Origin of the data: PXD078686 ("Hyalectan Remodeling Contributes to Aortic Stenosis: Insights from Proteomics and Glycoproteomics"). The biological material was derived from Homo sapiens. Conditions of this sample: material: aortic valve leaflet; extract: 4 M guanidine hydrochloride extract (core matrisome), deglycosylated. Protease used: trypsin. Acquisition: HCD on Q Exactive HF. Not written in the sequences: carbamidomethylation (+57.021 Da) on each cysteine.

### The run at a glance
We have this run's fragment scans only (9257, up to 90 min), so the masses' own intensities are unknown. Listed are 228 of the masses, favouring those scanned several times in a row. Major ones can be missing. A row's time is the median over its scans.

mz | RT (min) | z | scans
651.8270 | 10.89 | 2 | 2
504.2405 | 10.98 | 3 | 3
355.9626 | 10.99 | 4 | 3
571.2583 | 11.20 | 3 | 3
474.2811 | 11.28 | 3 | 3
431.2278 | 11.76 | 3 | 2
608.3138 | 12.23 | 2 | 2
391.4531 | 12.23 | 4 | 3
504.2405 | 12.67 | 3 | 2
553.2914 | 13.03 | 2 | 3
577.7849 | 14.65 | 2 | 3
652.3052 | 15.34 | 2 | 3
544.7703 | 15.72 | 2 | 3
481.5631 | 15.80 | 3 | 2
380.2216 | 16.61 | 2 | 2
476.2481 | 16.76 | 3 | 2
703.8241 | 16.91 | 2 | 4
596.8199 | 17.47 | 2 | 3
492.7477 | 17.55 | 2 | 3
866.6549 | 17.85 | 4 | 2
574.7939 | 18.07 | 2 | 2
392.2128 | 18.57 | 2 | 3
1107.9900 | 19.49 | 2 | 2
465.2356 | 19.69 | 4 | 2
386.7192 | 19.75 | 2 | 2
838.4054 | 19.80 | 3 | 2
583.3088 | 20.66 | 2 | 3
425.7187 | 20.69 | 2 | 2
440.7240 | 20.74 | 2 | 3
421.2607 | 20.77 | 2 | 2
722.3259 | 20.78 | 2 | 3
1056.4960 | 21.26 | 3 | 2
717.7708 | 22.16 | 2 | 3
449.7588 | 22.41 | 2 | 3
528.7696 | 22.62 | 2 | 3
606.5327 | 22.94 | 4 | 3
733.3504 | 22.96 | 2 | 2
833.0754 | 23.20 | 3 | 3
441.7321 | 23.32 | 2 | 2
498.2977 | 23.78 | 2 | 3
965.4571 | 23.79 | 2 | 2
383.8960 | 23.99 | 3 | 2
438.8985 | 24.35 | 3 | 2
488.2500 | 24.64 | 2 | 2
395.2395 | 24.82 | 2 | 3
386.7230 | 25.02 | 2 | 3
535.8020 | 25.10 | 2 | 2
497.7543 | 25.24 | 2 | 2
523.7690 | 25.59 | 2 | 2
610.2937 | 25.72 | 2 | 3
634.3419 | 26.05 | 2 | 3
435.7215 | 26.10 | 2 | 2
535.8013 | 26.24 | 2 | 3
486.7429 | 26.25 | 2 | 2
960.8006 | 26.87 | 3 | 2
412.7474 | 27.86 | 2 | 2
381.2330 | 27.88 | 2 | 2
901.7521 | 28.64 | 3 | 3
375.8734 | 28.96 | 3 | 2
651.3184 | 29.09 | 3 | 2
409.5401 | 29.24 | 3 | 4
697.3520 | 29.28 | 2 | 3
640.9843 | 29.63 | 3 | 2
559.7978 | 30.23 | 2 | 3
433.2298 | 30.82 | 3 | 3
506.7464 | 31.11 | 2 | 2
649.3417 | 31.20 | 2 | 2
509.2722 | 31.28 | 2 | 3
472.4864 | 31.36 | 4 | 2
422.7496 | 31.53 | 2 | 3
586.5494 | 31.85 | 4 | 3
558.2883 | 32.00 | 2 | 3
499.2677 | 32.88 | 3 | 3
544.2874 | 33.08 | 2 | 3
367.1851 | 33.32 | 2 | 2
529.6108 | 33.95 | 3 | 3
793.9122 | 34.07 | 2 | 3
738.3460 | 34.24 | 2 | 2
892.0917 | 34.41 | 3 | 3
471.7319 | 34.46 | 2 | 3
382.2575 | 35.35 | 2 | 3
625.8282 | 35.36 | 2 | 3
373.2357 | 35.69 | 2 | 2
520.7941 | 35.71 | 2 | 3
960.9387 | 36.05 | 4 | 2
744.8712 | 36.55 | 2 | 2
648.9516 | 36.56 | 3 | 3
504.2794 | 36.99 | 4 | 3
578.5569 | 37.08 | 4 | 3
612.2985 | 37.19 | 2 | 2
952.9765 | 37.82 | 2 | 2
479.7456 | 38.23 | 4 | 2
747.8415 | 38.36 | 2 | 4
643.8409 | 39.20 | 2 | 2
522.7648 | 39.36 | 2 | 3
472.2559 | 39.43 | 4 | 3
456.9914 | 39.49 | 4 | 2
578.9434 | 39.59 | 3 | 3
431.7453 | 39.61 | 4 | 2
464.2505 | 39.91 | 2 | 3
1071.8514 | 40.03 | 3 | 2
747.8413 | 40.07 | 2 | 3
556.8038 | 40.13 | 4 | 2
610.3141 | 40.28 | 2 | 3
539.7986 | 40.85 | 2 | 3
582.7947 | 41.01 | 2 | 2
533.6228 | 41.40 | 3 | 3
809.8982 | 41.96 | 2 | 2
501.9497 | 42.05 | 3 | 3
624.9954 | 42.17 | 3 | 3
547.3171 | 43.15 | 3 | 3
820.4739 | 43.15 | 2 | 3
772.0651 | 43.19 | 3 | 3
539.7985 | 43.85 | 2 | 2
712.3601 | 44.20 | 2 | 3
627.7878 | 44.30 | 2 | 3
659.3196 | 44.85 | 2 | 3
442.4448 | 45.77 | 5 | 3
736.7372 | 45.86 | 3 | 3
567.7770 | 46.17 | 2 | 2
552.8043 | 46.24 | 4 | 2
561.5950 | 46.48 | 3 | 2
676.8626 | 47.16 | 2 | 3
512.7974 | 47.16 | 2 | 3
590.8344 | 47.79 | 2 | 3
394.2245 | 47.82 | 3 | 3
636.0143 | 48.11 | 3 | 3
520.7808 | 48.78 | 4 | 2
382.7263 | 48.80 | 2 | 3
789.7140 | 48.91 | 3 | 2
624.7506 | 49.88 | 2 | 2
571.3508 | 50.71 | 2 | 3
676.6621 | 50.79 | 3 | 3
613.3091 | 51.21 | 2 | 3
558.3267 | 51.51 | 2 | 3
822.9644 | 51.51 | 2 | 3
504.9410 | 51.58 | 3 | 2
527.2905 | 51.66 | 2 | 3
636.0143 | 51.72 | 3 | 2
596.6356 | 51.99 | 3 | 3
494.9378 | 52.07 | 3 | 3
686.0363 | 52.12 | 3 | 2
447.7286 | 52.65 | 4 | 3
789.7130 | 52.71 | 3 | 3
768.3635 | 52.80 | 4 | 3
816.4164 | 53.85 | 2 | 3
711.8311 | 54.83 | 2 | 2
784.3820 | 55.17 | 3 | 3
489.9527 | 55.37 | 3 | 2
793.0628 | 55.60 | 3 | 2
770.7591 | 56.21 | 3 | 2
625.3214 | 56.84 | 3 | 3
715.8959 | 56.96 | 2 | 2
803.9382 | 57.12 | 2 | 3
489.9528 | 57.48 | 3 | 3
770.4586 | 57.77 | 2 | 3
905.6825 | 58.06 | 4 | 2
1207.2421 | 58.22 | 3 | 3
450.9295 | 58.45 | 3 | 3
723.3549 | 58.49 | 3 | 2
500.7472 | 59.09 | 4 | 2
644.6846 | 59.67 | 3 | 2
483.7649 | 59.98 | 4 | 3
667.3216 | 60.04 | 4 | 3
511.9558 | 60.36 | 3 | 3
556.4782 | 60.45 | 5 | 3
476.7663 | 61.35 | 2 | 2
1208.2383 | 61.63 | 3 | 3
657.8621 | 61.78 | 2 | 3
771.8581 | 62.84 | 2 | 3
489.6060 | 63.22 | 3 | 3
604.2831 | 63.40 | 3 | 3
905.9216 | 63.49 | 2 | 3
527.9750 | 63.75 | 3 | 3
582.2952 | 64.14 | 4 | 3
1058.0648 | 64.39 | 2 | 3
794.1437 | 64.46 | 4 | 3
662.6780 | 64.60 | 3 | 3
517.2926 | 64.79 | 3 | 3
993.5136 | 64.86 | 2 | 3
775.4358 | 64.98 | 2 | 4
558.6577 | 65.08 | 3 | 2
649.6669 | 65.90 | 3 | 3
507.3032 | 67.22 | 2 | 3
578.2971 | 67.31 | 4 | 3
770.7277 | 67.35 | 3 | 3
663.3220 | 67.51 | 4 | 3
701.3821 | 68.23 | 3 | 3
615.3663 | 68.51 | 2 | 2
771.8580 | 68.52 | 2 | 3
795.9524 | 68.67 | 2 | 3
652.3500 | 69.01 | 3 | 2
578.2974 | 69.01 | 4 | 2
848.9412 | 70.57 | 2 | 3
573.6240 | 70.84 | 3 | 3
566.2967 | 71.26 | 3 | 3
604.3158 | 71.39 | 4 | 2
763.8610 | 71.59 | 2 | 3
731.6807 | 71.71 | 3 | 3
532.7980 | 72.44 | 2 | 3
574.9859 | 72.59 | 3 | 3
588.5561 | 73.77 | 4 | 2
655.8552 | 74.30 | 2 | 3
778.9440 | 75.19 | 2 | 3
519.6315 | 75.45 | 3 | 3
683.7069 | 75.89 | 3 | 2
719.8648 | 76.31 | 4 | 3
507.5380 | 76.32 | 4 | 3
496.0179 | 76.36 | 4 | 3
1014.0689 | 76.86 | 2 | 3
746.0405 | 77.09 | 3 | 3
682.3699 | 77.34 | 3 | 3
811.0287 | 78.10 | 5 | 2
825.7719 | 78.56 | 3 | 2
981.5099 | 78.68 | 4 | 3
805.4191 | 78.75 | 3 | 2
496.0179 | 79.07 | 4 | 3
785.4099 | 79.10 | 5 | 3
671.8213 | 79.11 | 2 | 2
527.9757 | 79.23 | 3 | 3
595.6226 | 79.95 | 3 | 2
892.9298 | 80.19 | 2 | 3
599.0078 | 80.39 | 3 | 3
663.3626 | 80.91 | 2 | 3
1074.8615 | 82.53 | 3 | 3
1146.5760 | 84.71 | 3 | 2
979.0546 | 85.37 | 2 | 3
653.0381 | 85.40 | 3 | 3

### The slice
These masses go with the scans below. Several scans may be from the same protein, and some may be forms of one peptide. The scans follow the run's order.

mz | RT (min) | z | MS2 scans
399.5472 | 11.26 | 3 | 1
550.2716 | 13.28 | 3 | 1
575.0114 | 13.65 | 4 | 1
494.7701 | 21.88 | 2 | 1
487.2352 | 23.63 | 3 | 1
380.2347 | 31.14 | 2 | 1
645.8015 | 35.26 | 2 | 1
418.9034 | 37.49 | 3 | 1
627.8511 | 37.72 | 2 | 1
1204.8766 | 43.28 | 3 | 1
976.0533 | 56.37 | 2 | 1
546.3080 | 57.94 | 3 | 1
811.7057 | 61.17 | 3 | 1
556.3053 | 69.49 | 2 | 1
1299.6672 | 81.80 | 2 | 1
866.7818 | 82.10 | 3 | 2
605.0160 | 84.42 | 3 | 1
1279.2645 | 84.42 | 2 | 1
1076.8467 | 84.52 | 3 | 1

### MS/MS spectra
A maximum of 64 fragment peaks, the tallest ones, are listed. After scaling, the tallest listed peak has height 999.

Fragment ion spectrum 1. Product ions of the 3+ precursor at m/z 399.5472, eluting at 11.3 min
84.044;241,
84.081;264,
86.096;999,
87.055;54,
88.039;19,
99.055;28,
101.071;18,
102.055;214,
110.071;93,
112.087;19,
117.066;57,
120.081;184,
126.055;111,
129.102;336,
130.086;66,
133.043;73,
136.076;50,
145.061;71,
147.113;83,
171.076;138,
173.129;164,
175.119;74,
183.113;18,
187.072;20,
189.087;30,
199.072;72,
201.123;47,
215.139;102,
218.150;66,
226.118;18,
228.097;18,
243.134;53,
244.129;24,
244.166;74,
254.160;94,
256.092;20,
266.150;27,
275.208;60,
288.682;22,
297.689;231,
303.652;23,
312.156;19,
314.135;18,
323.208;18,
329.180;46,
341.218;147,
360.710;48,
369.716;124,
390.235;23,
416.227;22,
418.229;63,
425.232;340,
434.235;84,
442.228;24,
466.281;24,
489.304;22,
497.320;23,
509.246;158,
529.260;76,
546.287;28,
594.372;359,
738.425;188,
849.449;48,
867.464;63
First choice: ESLEGSPRPPK, probability 0.99
Protein: Adipocyte enhancer-binding protein 1 (AEBP1, Q8IUX7)
Peak labels:
86.096  L/I immonium
594.372  y(5)
425.232  y(8)-H2O^2+
129.102  y(1)-H2O
84.081  K-NH3 immonium
84.044  E-H2O immonium
297.689  y(5)^2+
102.055  a(1)
738.425  y(7)
173.129  int(SL-CO)
341.218  y(3)
369.716  y(7)^2+
215.139  int(LE-CO)
254.160  int(PR)
434.235  y(8)^2+
147.113  y(1)
244.166  y(2)
199.072  b(2)-H2O
145.061  int(GS)
130.086  y(1)-NH3
867.464  y(8)
117.066  int(GS-CO)
243.134  int(LE)
360.710  y(7)-H2O^2+
849.449  y(8)-H2O
201.123  int(SL)
189.087  a(2)
497.320  y(4)
187.072  int(EG)
312.156  b(3)-H2O
112.087  R-NH3 immonium
183.113  int(SL-H2O)
323.208  y(3)-H2O

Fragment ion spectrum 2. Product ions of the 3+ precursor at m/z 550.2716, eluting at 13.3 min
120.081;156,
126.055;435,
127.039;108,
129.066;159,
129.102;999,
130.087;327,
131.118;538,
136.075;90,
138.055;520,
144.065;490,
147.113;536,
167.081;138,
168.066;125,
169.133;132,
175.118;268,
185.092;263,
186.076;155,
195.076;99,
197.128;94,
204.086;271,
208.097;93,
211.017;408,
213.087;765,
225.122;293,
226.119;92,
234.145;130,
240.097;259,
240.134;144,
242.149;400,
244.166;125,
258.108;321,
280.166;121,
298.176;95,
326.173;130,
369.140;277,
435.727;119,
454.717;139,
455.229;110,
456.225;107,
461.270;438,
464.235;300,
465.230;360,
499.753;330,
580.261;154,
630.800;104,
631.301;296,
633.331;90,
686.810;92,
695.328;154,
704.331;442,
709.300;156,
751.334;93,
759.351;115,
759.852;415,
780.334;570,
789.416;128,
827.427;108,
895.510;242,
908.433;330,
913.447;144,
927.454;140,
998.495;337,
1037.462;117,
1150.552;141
First choice: LQEQLEKAEDGSSSK, probability 0.99
Protein: Ribosome-binding protein 1 (RRBP1, Q9P2E9)
Peak labels:
129.102  y(1)-H2O
780.334  y(8)
147.113  y(1)
704.331  y(13)^2+
759.852  y(14)-NH3^2+
242.149  b(2)
465.230  y(5)
908.433  y(9)
130.087  y(1)-NH3
631.301  y(12)-NH3^2+
225.122  b(2)-NH3
709.300  y(7)
580.261  y(6)
695.328  y(13)-H2O^2+
1150.552  y(11)
454.717  y(9)^2+
234.145  y(2)
1037.462  y(10)
759.351  y(14)-H2O^2+
630.800  y(12)-H2O^2+

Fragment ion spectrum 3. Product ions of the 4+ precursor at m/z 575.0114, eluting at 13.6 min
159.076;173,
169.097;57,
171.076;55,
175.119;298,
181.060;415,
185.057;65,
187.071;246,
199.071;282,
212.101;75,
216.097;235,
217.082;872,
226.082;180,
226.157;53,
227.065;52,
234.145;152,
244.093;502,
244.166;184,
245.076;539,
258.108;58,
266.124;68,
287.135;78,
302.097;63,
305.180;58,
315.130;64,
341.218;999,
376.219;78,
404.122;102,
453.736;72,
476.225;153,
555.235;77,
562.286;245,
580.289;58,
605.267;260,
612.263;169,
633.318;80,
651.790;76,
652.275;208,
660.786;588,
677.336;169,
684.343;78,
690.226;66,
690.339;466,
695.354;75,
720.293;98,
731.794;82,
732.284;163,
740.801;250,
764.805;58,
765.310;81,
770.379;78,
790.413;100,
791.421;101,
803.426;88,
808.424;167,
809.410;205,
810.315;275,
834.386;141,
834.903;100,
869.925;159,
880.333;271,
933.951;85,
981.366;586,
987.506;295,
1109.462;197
First choice: DEGEGAAGAGDHKDPSLGAGEAASK, probability 0.99
Protein: A-kinase anchor protein 12 (AKAP12, Q02952)
Peak labels:
217.082  a(2)
245.076  b(2)
244.093  int(GEG)
690.339  y(8)
987.506  y(11)
562.286  y(6)
226.082  int(GEG-H2O)
869.925  y(19)^2+
234.145  y(2)
834.386  y(18)^2+
803.426  y(9)
933.951  y(21)^2+
633.318  y(7)
376.219  y(4)
770.379  y(16)^2+
684.343  y(14)^2+
315.130  int(GEGA)
302.097  b(3)
305.180  y(3)
258.108  int(EGA)
580.289  y(19)^3+
227.065  b(2)-H2O

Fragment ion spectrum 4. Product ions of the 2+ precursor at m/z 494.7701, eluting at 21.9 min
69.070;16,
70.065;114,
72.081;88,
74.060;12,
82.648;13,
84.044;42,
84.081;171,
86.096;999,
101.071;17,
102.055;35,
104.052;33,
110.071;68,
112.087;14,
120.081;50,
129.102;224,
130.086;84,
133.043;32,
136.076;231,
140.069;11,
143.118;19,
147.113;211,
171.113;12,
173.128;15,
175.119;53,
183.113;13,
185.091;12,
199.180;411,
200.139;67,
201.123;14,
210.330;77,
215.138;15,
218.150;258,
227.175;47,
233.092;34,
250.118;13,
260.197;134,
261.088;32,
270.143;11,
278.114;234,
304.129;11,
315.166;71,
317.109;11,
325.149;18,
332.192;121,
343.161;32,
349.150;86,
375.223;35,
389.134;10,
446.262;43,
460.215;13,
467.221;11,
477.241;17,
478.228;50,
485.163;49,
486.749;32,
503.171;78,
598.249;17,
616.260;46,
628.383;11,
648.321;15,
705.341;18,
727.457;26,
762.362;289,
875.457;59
First choice: IIGGSDADIK, probability 0.99
Protein: Complement C1s subcomponent (C1S, P09871)
Peak labels:
86.096  L/I immonium
199.180  a(2)
762.362  y(8)
129.102  y(1)-H2O
147.113  y(1)
84.081  K-NH3 immonium
260.197  y(2)
130.086  y(1)-NH3
315.166  int(IGGS)
227.175  b(2)
446.262  y(4)
375.223  y(3)
143.118  int(IG-CO)
705.341  y(7)
648.321  y(6)
171.113  int(IG)
317.109  int(GGSD)

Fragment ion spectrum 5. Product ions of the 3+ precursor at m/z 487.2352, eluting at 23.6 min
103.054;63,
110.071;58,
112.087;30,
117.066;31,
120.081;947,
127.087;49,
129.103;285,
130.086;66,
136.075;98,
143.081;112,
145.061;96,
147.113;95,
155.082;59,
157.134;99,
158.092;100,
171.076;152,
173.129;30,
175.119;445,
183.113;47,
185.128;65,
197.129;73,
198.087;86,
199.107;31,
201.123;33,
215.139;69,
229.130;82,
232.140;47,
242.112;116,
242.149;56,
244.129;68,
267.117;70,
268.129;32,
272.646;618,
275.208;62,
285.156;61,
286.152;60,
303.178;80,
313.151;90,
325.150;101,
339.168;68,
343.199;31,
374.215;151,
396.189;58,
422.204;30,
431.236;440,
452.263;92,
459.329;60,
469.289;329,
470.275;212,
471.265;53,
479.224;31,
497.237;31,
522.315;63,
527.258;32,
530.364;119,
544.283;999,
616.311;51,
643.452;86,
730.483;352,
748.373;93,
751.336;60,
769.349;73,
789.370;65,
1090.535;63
First choice: no reliable match
Seems to contain ions of: SGVSLAALKK (2+), giving b(2) 145.061, y(1) 147.113, b(3) 244.129, y(2) 275.208, y(4) 459.329, y(5) 530.364, y(6) 643.452, y(7) 730.483

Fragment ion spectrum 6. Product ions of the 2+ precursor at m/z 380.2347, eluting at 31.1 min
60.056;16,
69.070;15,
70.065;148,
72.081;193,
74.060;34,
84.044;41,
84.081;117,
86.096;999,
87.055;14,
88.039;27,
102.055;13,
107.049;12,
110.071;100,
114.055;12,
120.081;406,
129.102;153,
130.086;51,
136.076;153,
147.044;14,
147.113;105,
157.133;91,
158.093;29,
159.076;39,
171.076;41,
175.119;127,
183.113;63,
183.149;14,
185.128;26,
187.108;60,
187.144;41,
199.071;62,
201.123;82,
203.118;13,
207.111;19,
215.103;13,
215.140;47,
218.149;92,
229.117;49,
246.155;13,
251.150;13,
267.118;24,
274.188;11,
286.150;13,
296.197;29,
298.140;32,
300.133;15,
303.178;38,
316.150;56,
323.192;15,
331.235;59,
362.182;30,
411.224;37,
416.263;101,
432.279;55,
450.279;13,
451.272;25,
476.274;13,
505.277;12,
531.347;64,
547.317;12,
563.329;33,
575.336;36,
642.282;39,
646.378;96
First choice: LDVTLAK, probability 0.99
Protein: Microtubule-associated protein 4 (MAP4, P27816)
Peak labels:
86.096  L/I immonium
72.081  V immonium
129.102  y(1)-H2O
84.081  K-NH3 immonium
147.113  y(1)
646.378  y(6)
218.149  y(2)
157.133  int(LA-CO)
201.123  a(2)
531.347  y(5)
187.108  int(DV-CO)
331.235  y(3)
316.150  int(DVT)
432.279  y(4)
130.086  y(1)-NH3
229.117  b(2)
215.140  int(TL)
187.144  int(TL-CO)
411.224  b(4)-H2O
74.060  T immonium
298.140  int(DVT-H2O)
88.039  D immonium
185.128  int(LA)
215.103  int(DV)

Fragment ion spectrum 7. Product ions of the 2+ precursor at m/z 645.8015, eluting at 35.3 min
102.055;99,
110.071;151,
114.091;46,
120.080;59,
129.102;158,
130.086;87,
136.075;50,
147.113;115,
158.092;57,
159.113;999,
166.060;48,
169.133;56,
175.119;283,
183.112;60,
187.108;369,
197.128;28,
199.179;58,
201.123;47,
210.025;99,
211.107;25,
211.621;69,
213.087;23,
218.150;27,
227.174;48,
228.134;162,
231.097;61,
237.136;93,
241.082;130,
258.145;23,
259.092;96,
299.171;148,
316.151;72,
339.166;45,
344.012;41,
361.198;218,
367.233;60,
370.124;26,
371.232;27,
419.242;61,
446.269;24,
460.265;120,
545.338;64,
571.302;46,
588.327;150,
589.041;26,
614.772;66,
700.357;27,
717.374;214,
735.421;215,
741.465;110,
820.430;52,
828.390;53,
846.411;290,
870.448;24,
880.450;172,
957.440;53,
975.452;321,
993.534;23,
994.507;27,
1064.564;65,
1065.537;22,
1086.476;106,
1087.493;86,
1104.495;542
First choice: SVEEEEQVWR, probability 0.99
Protein: Ribosome-binding protein 1 (RRBP1, Q9P2E9)
Peak labels:
159.113  a(2)
1104.495  y(8)
187.108  b(2)
975.452  y(7)
846.411  y(6)
175.119  y(1)
361.198  y(2)
717.374  y(5)
228.134  int(QV)
588.327  y(4)
241.082  int(EE-H2O)
460.265  y(3)
1086.476  y(8)-H2O
102.055  E immonium
259.092  int(EE)
316.151  b(3)
231.097  int(EE-CO)
158.092  y(1)-NH3
957.440  y(7)-H2O
571.302  y(4)-NH3

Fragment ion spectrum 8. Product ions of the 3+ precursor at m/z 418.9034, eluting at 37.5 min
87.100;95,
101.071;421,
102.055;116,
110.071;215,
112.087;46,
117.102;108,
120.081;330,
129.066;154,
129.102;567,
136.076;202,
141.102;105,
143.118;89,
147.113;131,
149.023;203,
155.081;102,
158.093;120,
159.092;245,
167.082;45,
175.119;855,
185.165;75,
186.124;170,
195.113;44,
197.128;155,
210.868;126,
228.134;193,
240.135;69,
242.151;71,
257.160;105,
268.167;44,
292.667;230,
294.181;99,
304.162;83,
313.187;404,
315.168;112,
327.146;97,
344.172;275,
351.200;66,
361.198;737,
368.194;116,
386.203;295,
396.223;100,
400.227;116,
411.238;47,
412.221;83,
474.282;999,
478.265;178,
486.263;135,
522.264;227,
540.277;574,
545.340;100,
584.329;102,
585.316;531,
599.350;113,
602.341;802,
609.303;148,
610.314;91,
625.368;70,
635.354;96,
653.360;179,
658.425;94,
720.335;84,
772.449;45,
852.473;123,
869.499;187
First choice: AGKEPGLQIWR, probability 0.99
Protein: Gelsolin (GSN, P06396)
Peak labels:
474.282  y(3)
175.119  y(1)
602.341  y(4)
361.198  y(2)
540.277  b(6)
585.316  y(4)-NH3
101.071  a(2)
120.081  b(3)-H2O^2+
386.203  b(4)
344.172  y(2)-NH3
159.092  W immonium
522.264  b(6)-H2O
869.499  y(7)
653.360  b(7)
186.124  int(GK)
129.066  b(2)
852.473  y(7)-NH3
158.093  y(1)-NH3
102.055  E immonium
368.194  b(4)-H2O
315.168  int(GKE)
257.160  b(3)
584.329  y(4)-H2O
155.081  int(PG)
396.223  int(PGLQ)
635.354  b(7)-H2O
412.221  int(GKEP)
242.151  int(LQ)
625.368  a(7)
240.135  b(3)-NH3
112.087  R-NH3 immonium
772.449  y(6)
268.167  int(PGL)

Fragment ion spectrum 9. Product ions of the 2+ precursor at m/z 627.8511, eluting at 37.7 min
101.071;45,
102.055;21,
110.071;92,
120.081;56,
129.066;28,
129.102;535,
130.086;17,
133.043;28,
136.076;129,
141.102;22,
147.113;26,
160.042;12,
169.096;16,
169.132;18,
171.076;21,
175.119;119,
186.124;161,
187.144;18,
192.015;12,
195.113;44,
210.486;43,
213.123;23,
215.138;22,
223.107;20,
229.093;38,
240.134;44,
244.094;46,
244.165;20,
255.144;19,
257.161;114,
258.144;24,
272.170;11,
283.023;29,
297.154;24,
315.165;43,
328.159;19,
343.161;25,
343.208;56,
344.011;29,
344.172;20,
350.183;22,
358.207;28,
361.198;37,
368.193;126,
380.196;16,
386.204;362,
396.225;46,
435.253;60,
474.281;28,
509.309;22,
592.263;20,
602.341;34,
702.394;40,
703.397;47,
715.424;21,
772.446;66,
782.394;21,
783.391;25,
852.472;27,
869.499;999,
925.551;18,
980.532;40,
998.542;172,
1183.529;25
Same neutral mass as scan 8, in a different charge state and at about the same time. Recurring here: scan 8's b(3), b(4), y(1), y(2), y(3), y(4), y(6) and y(7).
First choice: AGKEPGLQIWR, probability 0.99
Protein: Gelsolin (GSN, P06396)
Peak labels:
869.499  y(7)
386.204  b(4)
998.542  y(8)
186.124  int(GK)
368.193  b(4)-H2O
175.119  y(1)
257.161  b(3)
772.446  y(6)
435.253  y(7)^2+
396.225  int(PGLQ)
101.071  a(2)
240.134  b(3)-NH3
315.165  int(GKE)
980.532  y(8)-H2O
361.198  y(2)
602.341  y(4)
474.281  y(3)
358.207  a(4)
129.066  b(2)
852.472  y(7)-NH3
258.144  int(KE)
297.154  int(GKE-H2O)
509.309  int(PGLQI)
102.055  E immonium
715.424  y(5)
344.172  y(2)-NH3

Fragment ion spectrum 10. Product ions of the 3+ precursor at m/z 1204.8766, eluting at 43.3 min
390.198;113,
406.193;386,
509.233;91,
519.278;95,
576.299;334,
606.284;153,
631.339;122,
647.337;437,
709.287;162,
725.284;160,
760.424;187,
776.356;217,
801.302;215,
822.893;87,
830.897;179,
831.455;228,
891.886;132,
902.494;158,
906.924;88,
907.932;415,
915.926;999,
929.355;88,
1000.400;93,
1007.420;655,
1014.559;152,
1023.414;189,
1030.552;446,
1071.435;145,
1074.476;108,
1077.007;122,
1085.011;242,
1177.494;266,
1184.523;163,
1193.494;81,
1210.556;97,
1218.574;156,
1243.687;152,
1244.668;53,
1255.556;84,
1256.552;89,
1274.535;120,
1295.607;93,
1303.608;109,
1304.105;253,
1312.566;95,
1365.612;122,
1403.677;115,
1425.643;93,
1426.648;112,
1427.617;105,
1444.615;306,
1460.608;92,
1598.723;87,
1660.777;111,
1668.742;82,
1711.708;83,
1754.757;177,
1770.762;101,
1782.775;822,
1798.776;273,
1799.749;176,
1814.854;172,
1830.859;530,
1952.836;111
First choice: none found

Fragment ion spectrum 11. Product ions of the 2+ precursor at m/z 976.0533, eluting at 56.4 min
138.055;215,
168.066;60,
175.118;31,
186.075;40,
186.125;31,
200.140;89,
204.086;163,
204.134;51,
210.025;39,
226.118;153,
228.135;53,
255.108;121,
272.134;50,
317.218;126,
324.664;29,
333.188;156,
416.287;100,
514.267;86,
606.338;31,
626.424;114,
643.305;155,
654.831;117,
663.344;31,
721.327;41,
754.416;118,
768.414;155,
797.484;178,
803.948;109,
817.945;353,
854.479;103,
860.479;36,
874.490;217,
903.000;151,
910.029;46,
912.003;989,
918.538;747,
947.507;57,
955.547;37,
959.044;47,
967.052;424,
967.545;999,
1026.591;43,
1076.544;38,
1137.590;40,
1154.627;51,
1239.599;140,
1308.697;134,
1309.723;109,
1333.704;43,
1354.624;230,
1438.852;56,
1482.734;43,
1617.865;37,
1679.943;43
First choice: DRIEEIRLEGNPIVLGK, probability 0.99
Protein: Mimecan (OGN, P20774)
Peak labels:
967.545  parent-NH3^2+
918.538  y(16)^2+
967.052  parent-H2O^2+
817.945  b(14)^2+
874.490  b(15)^2+
797.484  y(8)
643.305  b(5)
768.414  b(13)^2+
903.000  b(16)^2+
317.218  y(3)
255.108  b(2)-NH3
654.831  b(11)-NH3^2+
626.424  y(6)
416.287  y(4)
514.267  b(4)
204.134  y(2)
1154.627  b(9)
272.134  b(2)
910.029  y(16)-NH3^2+
1137.590  b(9)-NH3
1617.865  b(14)-NH3
186.125  y(2)-H2O
663.344  b(11)^2+
Probable co-eluting peptide: NLNEKDYELLCLDGTR (2+), giving y(1) 175.118, b(2) 228.135, y(3) 333.188, y(6) 721.327, y(9) 1076.544, y(10) 1239.599, y(11) 1354.624, y(12) 1482.734

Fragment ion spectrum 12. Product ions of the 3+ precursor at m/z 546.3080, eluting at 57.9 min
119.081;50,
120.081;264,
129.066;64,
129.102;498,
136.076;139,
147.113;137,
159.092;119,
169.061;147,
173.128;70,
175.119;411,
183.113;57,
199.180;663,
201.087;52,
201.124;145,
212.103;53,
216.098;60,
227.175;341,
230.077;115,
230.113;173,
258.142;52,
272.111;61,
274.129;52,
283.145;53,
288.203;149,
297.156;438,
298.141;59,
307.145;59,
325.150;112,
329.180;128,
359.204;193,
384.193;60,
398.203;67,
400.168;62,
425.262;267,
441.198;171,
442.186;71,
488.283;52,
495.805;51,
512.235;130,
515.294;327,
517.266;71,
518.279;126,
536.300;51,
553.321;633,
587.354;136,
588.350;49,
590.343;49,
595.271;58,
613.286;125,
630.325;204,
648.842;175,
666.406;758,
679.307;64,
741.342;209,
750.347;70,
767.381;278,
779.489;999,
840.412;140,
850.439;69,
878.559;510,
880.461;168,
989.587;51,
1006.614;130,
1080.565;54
First choice: QGGVN(deam)ATQVLIQHLR isolated at M+2, probability 0.50 or QGGVNATQVLIQHLR isolated at M+3, probability 0.20 or Q(deam)GGVNATQVLIQHLR isolated at M+2, probability 0.15
Protein: Apolipoprotein F (APOF, Q13790)
Peak labels for the first candidate:
779.489  y(6)
666.406  y(5)
553.321  y(4)
878.559  y(7)
175.119  y(1)
425.262  y(3)
288.203  y(2)
169.061  b(2)-NH3
1006.614  y(8)
329.180  int(TQV)
325.150  b(4)-NH3
989.587  y(8)-NH3

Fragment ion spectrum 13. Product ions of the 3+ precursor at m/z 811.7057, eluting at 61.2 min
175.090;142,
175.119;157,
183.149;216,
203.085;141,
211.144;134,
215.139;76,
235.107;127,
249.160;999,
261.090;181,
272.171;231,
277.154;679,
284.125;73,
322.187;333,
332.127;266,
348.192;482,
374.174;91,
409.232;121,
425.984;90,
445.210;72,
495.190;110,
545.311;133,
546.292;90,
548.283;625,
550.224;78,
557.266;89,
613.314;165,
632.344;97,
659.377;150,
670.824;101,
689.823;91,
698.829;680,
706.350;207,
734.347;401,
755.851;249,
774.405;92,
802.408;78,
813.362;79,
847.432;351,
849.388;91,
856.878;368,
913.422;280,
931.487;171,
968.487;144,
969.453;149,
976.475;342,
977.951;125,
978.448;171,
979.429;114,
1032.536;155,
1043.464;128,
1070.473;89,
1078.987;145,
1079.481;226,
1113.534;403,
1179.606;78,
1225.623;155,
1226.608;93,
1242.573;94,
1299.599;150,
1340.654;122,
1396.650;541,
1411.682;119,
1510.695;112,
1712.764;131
First choice: IYAMEISDNPGEHELGEPEFR, probability 0.99
Protein: Adipocyte enhancer-binding protein 1 (AEBP1, Q8IUX7)
Peak labels:
249.160  a(2)
698.829  y(12)^2+
277.154  b(2)
548.283  y(4)
1396.650  y(12)
348.192  b(3)
1113.534  y(9)
734.347  y(6)
856.878  y(15)^2+
847.432  y(7)
976.475  y(8)
322.187  y(2)
913.422  y(16)^2+
332.127  int(AME)
755.851  y(13)^2+
1079.481  y(19)^2+ M+1
261.090  int(ME)
978.448  y(17)^2+ M+1
175.119  y(1)
1299.599  y(11)
1078.987  y(19)^2+
175.090  int(AM-CO)
203.085  int(AM)
1712.764  y(15)
1043.464  y(18)^2+
235.107  int(YA)
977.951  y(17)^2+
1510.695  y(13)
495.190  int(YAME)
1242.573  y(10)
374.174  int(MEI)
689.823  y(12)-H2O^2+
557.266  y(9)^2+
1070.473  y(19)-NH3^2+
813.362  y(14)^2+
550.224  int(PGEHE)
284.125  int(PGE)
445.210  int(AMEI)

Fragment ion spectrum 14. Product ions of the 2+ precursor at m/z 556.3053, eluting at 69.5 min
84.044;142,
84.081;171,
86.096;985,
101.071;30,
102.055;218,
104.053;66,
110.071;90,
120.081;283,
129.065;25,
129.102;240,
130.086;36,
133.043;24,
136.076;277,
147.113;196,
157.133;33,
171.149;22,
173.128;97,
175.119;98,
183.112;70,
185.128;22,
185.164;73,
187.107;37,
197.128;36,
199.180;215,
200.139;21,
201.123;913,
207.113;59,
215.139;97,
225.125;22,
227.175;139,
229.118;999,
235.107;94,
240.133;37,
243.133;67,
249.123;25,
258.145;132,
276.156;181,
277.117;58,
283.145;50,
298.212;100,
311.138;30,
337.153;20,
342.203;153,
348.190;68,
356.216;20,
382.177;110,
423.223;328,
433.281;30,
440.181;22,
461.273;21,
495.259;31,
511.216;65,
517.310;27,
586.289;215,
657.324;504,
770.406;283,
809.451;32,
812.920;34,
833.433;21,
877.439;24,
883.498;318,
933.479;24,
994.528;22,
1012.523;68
First choice: VELIAYFEK, probability 0.99
Protein: Methyl-CpG-binding protein 2 (MECP2, P51608)
Peak labels:
229.118  b(2)
86.096  L/I immonium
201.123  a(2)
657.324  y(5)
423.223  y(3)
883.498  y(7)
770.406  y(6)
120.081  F immonium
136.076  Y immonium
129.102  y(1)-H2O
102.055  E immonium
199.180  int(LI-CO)
586.289  y(4)
147.113  y(1)
276.156  y(2)
84.081  K-NH3 immonium
342.203  b(3)
84.044  E-H2O immonium
227.175  int(LI)
258.145  y(2)-H2O
382.177  int(AYF)
298.212  int(LIA)
215.139  int(EL-CO)
235.107  int(AY)
348.190  int(IAY)
243.133  int(EL)
511.216  int(AYFE)
207.113  int(AY-CO)
277.117  int(FE)
283.145  int(YF-CO)
130.086  y(1)-NH3
157.133  int(IA-CO)
495.259  int(IAYF)
311.138  int(YF)
249.123  int(FE-CO)
994.528  y(8)-H2O
185.128  int(IA)
225.125  int(EL-H2O)
440.181  int(YFE)
461.273  int(LIAY)
356.216  int(ELI)

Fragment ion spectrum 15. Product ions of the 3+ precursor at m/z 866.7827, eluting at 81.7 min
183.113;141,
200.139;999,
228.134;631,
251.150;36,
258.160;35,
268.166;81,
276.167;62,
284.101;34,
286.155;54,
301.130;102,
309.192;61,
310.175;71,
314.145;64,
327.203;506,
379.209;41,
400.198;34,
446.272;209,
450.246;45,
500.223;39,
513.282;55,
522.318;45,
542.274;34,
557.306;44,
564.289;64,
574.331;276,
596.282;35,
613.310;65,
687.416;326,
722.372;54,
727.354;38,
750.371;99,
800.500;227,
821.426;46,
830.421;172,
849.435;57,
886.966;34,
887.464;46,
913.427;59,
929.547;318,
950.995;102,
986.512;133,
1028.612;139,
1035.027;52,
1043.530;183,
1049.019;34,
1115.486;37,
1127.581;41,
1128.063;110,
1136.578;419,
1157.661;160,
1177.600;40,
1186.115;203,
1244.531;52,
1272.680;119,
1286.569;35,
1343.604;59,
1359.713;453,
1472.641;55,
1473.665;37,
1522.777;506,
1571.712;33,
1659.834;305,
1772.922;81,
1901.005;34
First choice: NLVWNAGALHYSDEVEIIQGLTR, probability 0.99
Protein: Collagen alpha-1(VI) chain (COL6A1, P12109)
Peak labels:
200.139  a(2)
228.134  b(2)
327.203  b(3)
1522.777  y(13)
1359.713  y(12)
1136.578  y(20)^2+
687.416  y(6)
929.547  y(8)
1659.834  y(14)
574.331  y(5)
800.500  y(7)
446.272  y(4)
1186.115  y(21)^2+
1043.530  y(19)^2+
830.421  y(14)^2+
1157.661  y(10)
1028.612  y(9)
986.512  y(18)^2+
1272.680  y(11)
1128.063  y(20)-NH3^2+
301.130  int(WN)
950.995  y(17)^2+
1772.922  y(15)
310.175  b(3)-NH3
314.145  int(NAGA)
276.167  y(2)
309.192  b(3)-H2O
513.282  b(4)
286.155  int(VW)
1035.027  y(19)-NH3^2+
887.464  y(15)^2+ M+1
557.306  y(5)-NH3
379.209  int(GALH)
1177.600  y(21)-NH3^2+
251.150  int(LH)
258.160  int(VW-CO)
400.198  int(VWN)
886.966  y(15)^2+

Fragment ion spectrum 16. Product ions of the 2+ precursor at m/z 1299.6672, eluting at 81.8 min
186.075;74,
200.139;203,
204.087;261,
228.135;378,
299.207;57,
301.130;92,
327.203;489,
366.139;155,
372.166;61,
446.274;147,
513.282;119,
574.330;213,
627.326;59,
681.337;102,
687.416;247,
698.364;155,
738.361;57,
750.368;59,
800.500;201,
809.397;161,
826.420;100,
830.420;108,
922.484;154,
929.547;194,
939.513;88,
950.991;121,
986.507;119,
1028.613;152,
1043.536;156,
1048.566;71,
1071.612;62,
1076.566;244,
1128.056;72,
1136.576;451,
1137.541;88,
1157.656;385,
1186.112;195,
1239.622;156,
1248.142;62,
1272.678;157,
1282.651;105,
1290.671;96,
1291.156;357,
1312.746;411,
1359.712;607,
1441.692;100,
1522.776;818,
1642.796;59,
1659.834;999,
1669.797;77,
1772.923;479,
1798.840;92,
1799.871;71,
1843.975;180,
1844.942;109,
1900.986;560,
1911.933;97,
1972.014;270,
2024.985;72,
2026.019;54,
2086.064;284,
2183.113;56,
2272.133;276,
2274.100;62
Same neutral mass as scan 15, in a different charge state and at about the same time. The peaks in common include scan 15's y(14), y(14)^2+, y(15), y(17)^2+, y(18)^2+, y(19)^2+, y(20)^2+ and y(21)^2+.
First choice: NLVWNAGALHYSDEVEIIQGLTR, probability 0.99
Protein: Collagen alpha-1(VI) chain (COL6A1, P12109)
Peak labels:
1659.834  y(14)
1522.776  y(13)
1359.712  y(12)
1900.986  y(17)
327.203  b(3)
1772.923  y(15)
1136.576  y(20)^2+
1157.656  y(10)
228.135  b(2)
1291.156  parent-NH3^2+
2086.064  y(19)
2272.133  y(20)
1972.014  y(18)
687.416  y(6)
1076.566  b(10)
574.330  y(5)
200.139  a(2)
800.500  y(7)
1186.112  y(21)^2+
929.547  y(8)
1843.975  y(16)
809.397  b(8)-NH3
1272.678  y(11)
1239.622  b(11)
1043.536  y(19)^2+
698.364  b(6)
922.484  y(16)^2+
1028.613  y(9)
446.274  y(4)
950.991  y(17)^2+
513.282  b(4)
986.507  y(18)^2+
830.420  y(14)^2+
681.337  b(6)-NH3
826.420  b(8)
1441.692  b(13)
1911.933  b(17)
1290.671  parent-H2O^2+
301.130  int(WN)
1798.840  b(16)
939.513  b(9)
1669.797  b(15)
1128.056  y(20)-NH3^2+
1048.566  a(10)
372.166  int(WNA)
1642.796  y(14)-NH3
627.326  b(5)
299.207  a(3)
738.361  b(7)-NH3

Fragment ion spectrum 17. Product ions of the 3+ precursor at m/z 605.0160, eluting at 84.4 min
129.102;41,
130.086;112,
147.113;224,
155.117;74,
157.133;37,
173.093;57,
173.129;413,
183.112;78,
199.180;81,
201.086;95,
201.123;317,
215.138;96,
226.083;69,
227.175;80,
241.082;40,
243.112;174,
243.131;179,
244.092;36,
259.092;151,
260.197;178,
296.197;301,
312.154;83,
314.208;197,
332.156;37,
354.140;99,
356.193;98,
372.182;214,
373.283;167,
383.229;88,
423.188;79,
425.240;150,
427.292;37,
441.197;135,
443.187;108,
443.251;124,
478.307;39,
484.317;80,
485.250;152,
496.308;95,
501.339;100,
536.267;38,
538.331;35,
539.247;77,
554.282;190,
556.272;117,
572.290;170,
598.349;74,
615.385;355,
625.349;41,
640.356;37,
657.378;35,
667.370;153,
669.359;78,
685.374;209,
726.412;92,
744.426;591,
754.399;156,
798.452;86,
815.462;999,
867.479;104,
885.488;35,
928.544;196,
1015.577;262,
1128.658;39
First choice: LSLLEELSLAENQLLK, probability 0.99
Protein: Mimecan (OGN, P20774)
Peak labels:
815.462  y(7)
744.426  y(6)
173.129  a(2)
615.385  y(5)
201.123  b(2)
296.197  b(3)-H2O
1015.577  y(9)
147.113  y(1)
685.374  b(6)
314.208  b(3)
928.544  y(8)
260.197  y(2)
373.283  y(3)
667.370  b(6)-H2O
259.092  int(EE)
443.251  int(SLLE)
130.086  y(1)-NH3
443.187  int(AENQ)
867.479  b(8)-H2O
501.339  y(4)
356.193  int(NQL)
201.086  int(AE)
726.412  y(6)-H2O
199.180  int(LL-CO)
227.175  int(LL)
484.317  y(4)-NH3
183.112  b(2)-H2O
598.349  y(5)-NH3
226.083  int(EN-H2O)
173.093  int(AE-CO)
129.102  y(1)-H2O
241.082  int(EE-H2O)
1128.658  y(10)
427.292  b(4)
244.092  int(EN)
885.488  b(8)
657.378  a(6)

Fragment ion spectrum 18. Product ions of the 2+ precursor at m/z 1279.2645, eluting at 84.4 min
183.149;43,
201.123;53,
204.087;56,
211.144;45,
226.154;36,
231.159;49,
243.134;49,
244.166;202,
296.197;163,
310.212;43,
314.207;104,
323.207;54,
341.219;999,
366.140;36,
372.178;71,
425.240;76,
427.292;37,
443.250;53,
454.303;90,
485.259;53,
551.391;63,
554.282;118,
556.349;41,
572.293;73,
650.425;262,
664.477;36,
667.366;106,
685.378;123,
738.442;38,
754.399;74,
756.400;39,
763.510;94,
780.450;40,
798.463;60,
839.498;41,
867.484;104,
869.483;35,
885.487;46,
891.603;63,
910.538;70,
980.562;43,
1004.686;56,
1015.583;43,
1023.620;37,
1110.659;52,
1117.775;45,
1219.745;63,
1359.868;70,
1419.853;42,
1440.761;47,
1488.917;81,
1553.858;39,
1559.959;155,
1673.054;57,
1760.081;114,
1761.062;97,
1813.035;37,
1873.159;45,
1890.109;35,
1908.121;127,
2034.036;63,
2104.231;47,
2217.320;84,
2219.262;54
Relative to scan 17, this peptide measures about 744.49 Da heavier. Recurring here: that scan's b(2), b(3), b(4), b(6) and b(8). Shifted by that mass: that scan's y(1) to 891.603 (y(8) here), y(2) to 1004.686 (y(9) here), y(3) to 1117.775 (y(10) here), y(5) to 1359.868 (y(12) here), y(6) to 1488.917 (y(13) here).
First choice: LSLLEELSLAENQLLKLPVLPPK, probability 0.99
Protein: Mimecan (OGN, P20774)
Peak labels:
341.219  y(3)
650.425  y(6)
244.166  y(2)
296.197  b(3)-H2O
1559.959  y(14)
1908.121  b(17)
685.378  b(6)
1760.081  y(16)
667.366  b(6)-H2O
314.207  b(3)
867.484  b(8)-H2O
763.510  y(7)
454.303  y(4)
2217.320  b(20)
1488.917  y(13)
372.178  int(LEE)
1359.868  y(12)
891.603  y(8)
798.463  b(7)
1673.054  y(15)
1004.686  y(9)
323.207  y(3)-H2O
201.123  b(2)
443.250  int(SLLE)
485.259  int(LLEE)
243.134  int(LE)
1440.761  b(13)
2104.231  b(19)
885.487  b(8)
1873.159  y(17)
1117.775  y(10)
211.144  int(LP)
980.562  b(9)-H2O
310.212  int(LPV)
183.149  int(LP-CO)
780.450  b(7)-H2O
1553.858  b(14)
427.292  b(4)
226.154  y(2)-H2O
1890.109  b(17)-H2O

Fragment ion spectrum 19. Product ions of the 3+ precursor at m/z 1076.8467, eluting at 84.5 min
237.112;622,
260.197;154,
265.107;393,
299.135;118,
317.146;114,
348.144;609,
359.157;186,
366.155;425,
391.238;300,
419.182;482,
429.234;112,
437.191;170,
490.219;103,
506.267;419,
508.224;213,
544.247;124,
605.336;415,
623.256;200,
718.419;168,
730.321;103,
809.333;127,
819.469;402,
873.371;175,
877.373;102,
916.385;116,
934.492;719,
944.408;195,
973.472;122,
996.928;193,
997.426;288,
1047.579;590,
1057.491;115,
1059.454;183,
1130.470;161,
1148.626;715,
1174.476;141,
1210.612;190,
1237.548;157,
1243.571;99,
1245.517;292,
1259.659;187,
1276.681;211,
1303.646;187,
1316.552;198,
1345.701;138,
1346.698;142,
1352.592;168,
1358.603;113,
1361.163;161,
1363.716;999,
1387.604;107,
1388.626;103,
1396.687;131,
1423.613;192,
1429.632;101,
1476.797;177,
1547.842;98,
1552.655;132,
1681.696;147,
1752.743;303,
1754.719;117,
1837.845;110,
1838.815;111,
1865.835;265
First choice: NFTAADWGQSRDAEEAISQTIDTIVDMIK isolated at M+3, probability 0.55 or N(deam)FTAADWGQSRDAEEAISQTIDTIVDMIK isolated at M+2, probability 0.40
Protein: Collagen alpha-1(VI) chain (COL6A1, P12109)
Peak labels for the first candidate:
1363.716  y(12)
934.492  y(8)
1148.626  y(10)
1047.579  y(9)
506.267  y(4)
605.336  y(5)
819.469  y(7)
391.238  y(3)
1276.681  y(11)
1210.612  y(22)^2+
1303.646  y(23)^2+
1259.659  y(11)-NH3
359.157  int(TAAD)
1476.797  y(13)
718.419  y(6)
1361.163  y(24)^2+
260.197  y(2)
1346.698  y(12)-NH3
1345.701  y(12)-H2O
1396.687  y(25)^2+
299.135  int(SQT-H2O)
317.146  int(SQT)
429.234  int(DTIV)
1547.842  y(14)

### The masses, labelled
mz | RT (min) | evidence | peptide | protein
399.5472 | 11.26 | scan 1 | ESLEGSPRPPK | AEBP1
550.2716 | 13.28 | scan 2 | LQEQLEKAEDGSSSK | RRBP1
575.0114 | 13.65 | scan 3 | DEGEGAAGAGDHKDPSLGAGEAASK | AKAP12
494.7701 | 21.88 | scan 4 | IIGGSDADIK | C1S
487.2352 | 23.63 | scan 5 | unknown | -
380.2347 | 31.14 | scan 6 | LDVTLAK | MAP4
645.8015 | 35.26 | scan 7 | SVEEEEQVWR | RRBP1
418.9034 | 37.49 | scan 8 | AGKEPGLQIWR | GSN
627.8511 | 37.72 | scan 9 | AGKEPGLQIWR | GSN
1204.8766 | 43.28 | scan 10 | unknown | -
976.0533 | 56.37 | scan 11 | DRIEEIRLEGNPIVLGK | OGN
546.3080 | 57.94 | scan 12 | QGGVN(deam)ATQVLIQHLR isolated at M+2 (uncertain) | APOF
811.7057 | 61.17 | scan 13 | IYAMEISDNPGEHELGEPEFR | AEBP1
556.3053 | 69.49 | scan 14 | VELIAYFEK | MECP2
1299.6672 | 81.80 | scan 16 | NLVWNAGALHYSDEVEIIQGLTR | COL6A1
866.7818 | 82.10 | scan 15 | NLVWNAGALHYSDEVEIIQGLTR | COL6A1
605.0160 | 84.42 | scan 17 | LSLLEELSLAENQLLK | OGN
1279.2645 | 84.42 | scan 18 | LSLLEELSLAENQLLKLPVLPPK | OGN
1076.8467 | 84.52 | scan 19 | NFTAADWGQSRDAEEAISQTIDTIVDMIK isolated at M+3 (uncertain) | COL6A1

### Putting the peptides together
- Scans 1 and 13: 2 peptides of Adipocyte enhancer-binding protein 1 (AEBP1, Q8IUX7). These scans cover residues 108-118 and 599-619 of its 1158 residues.
- Scans 2 and 7: 2 peptides of Ribosome-binding protein 1 (RRBP1, Q9P2E9). These scans cover residues 1148-1157 and 1391-1405 of its 1410 residues.
- Scans 11, 17 and 18: 3 peptides of Mimecan (OGN, P20774). These scans cover residues 166-188 and 265-281 of its 298 residues.
- Scans 15, 16 and 19: 2 peptides of Collagen alpha-1(VI) chain (COL6A1, P12109). These scans cover residues 83-105 and 212-240 of its 1028 residues.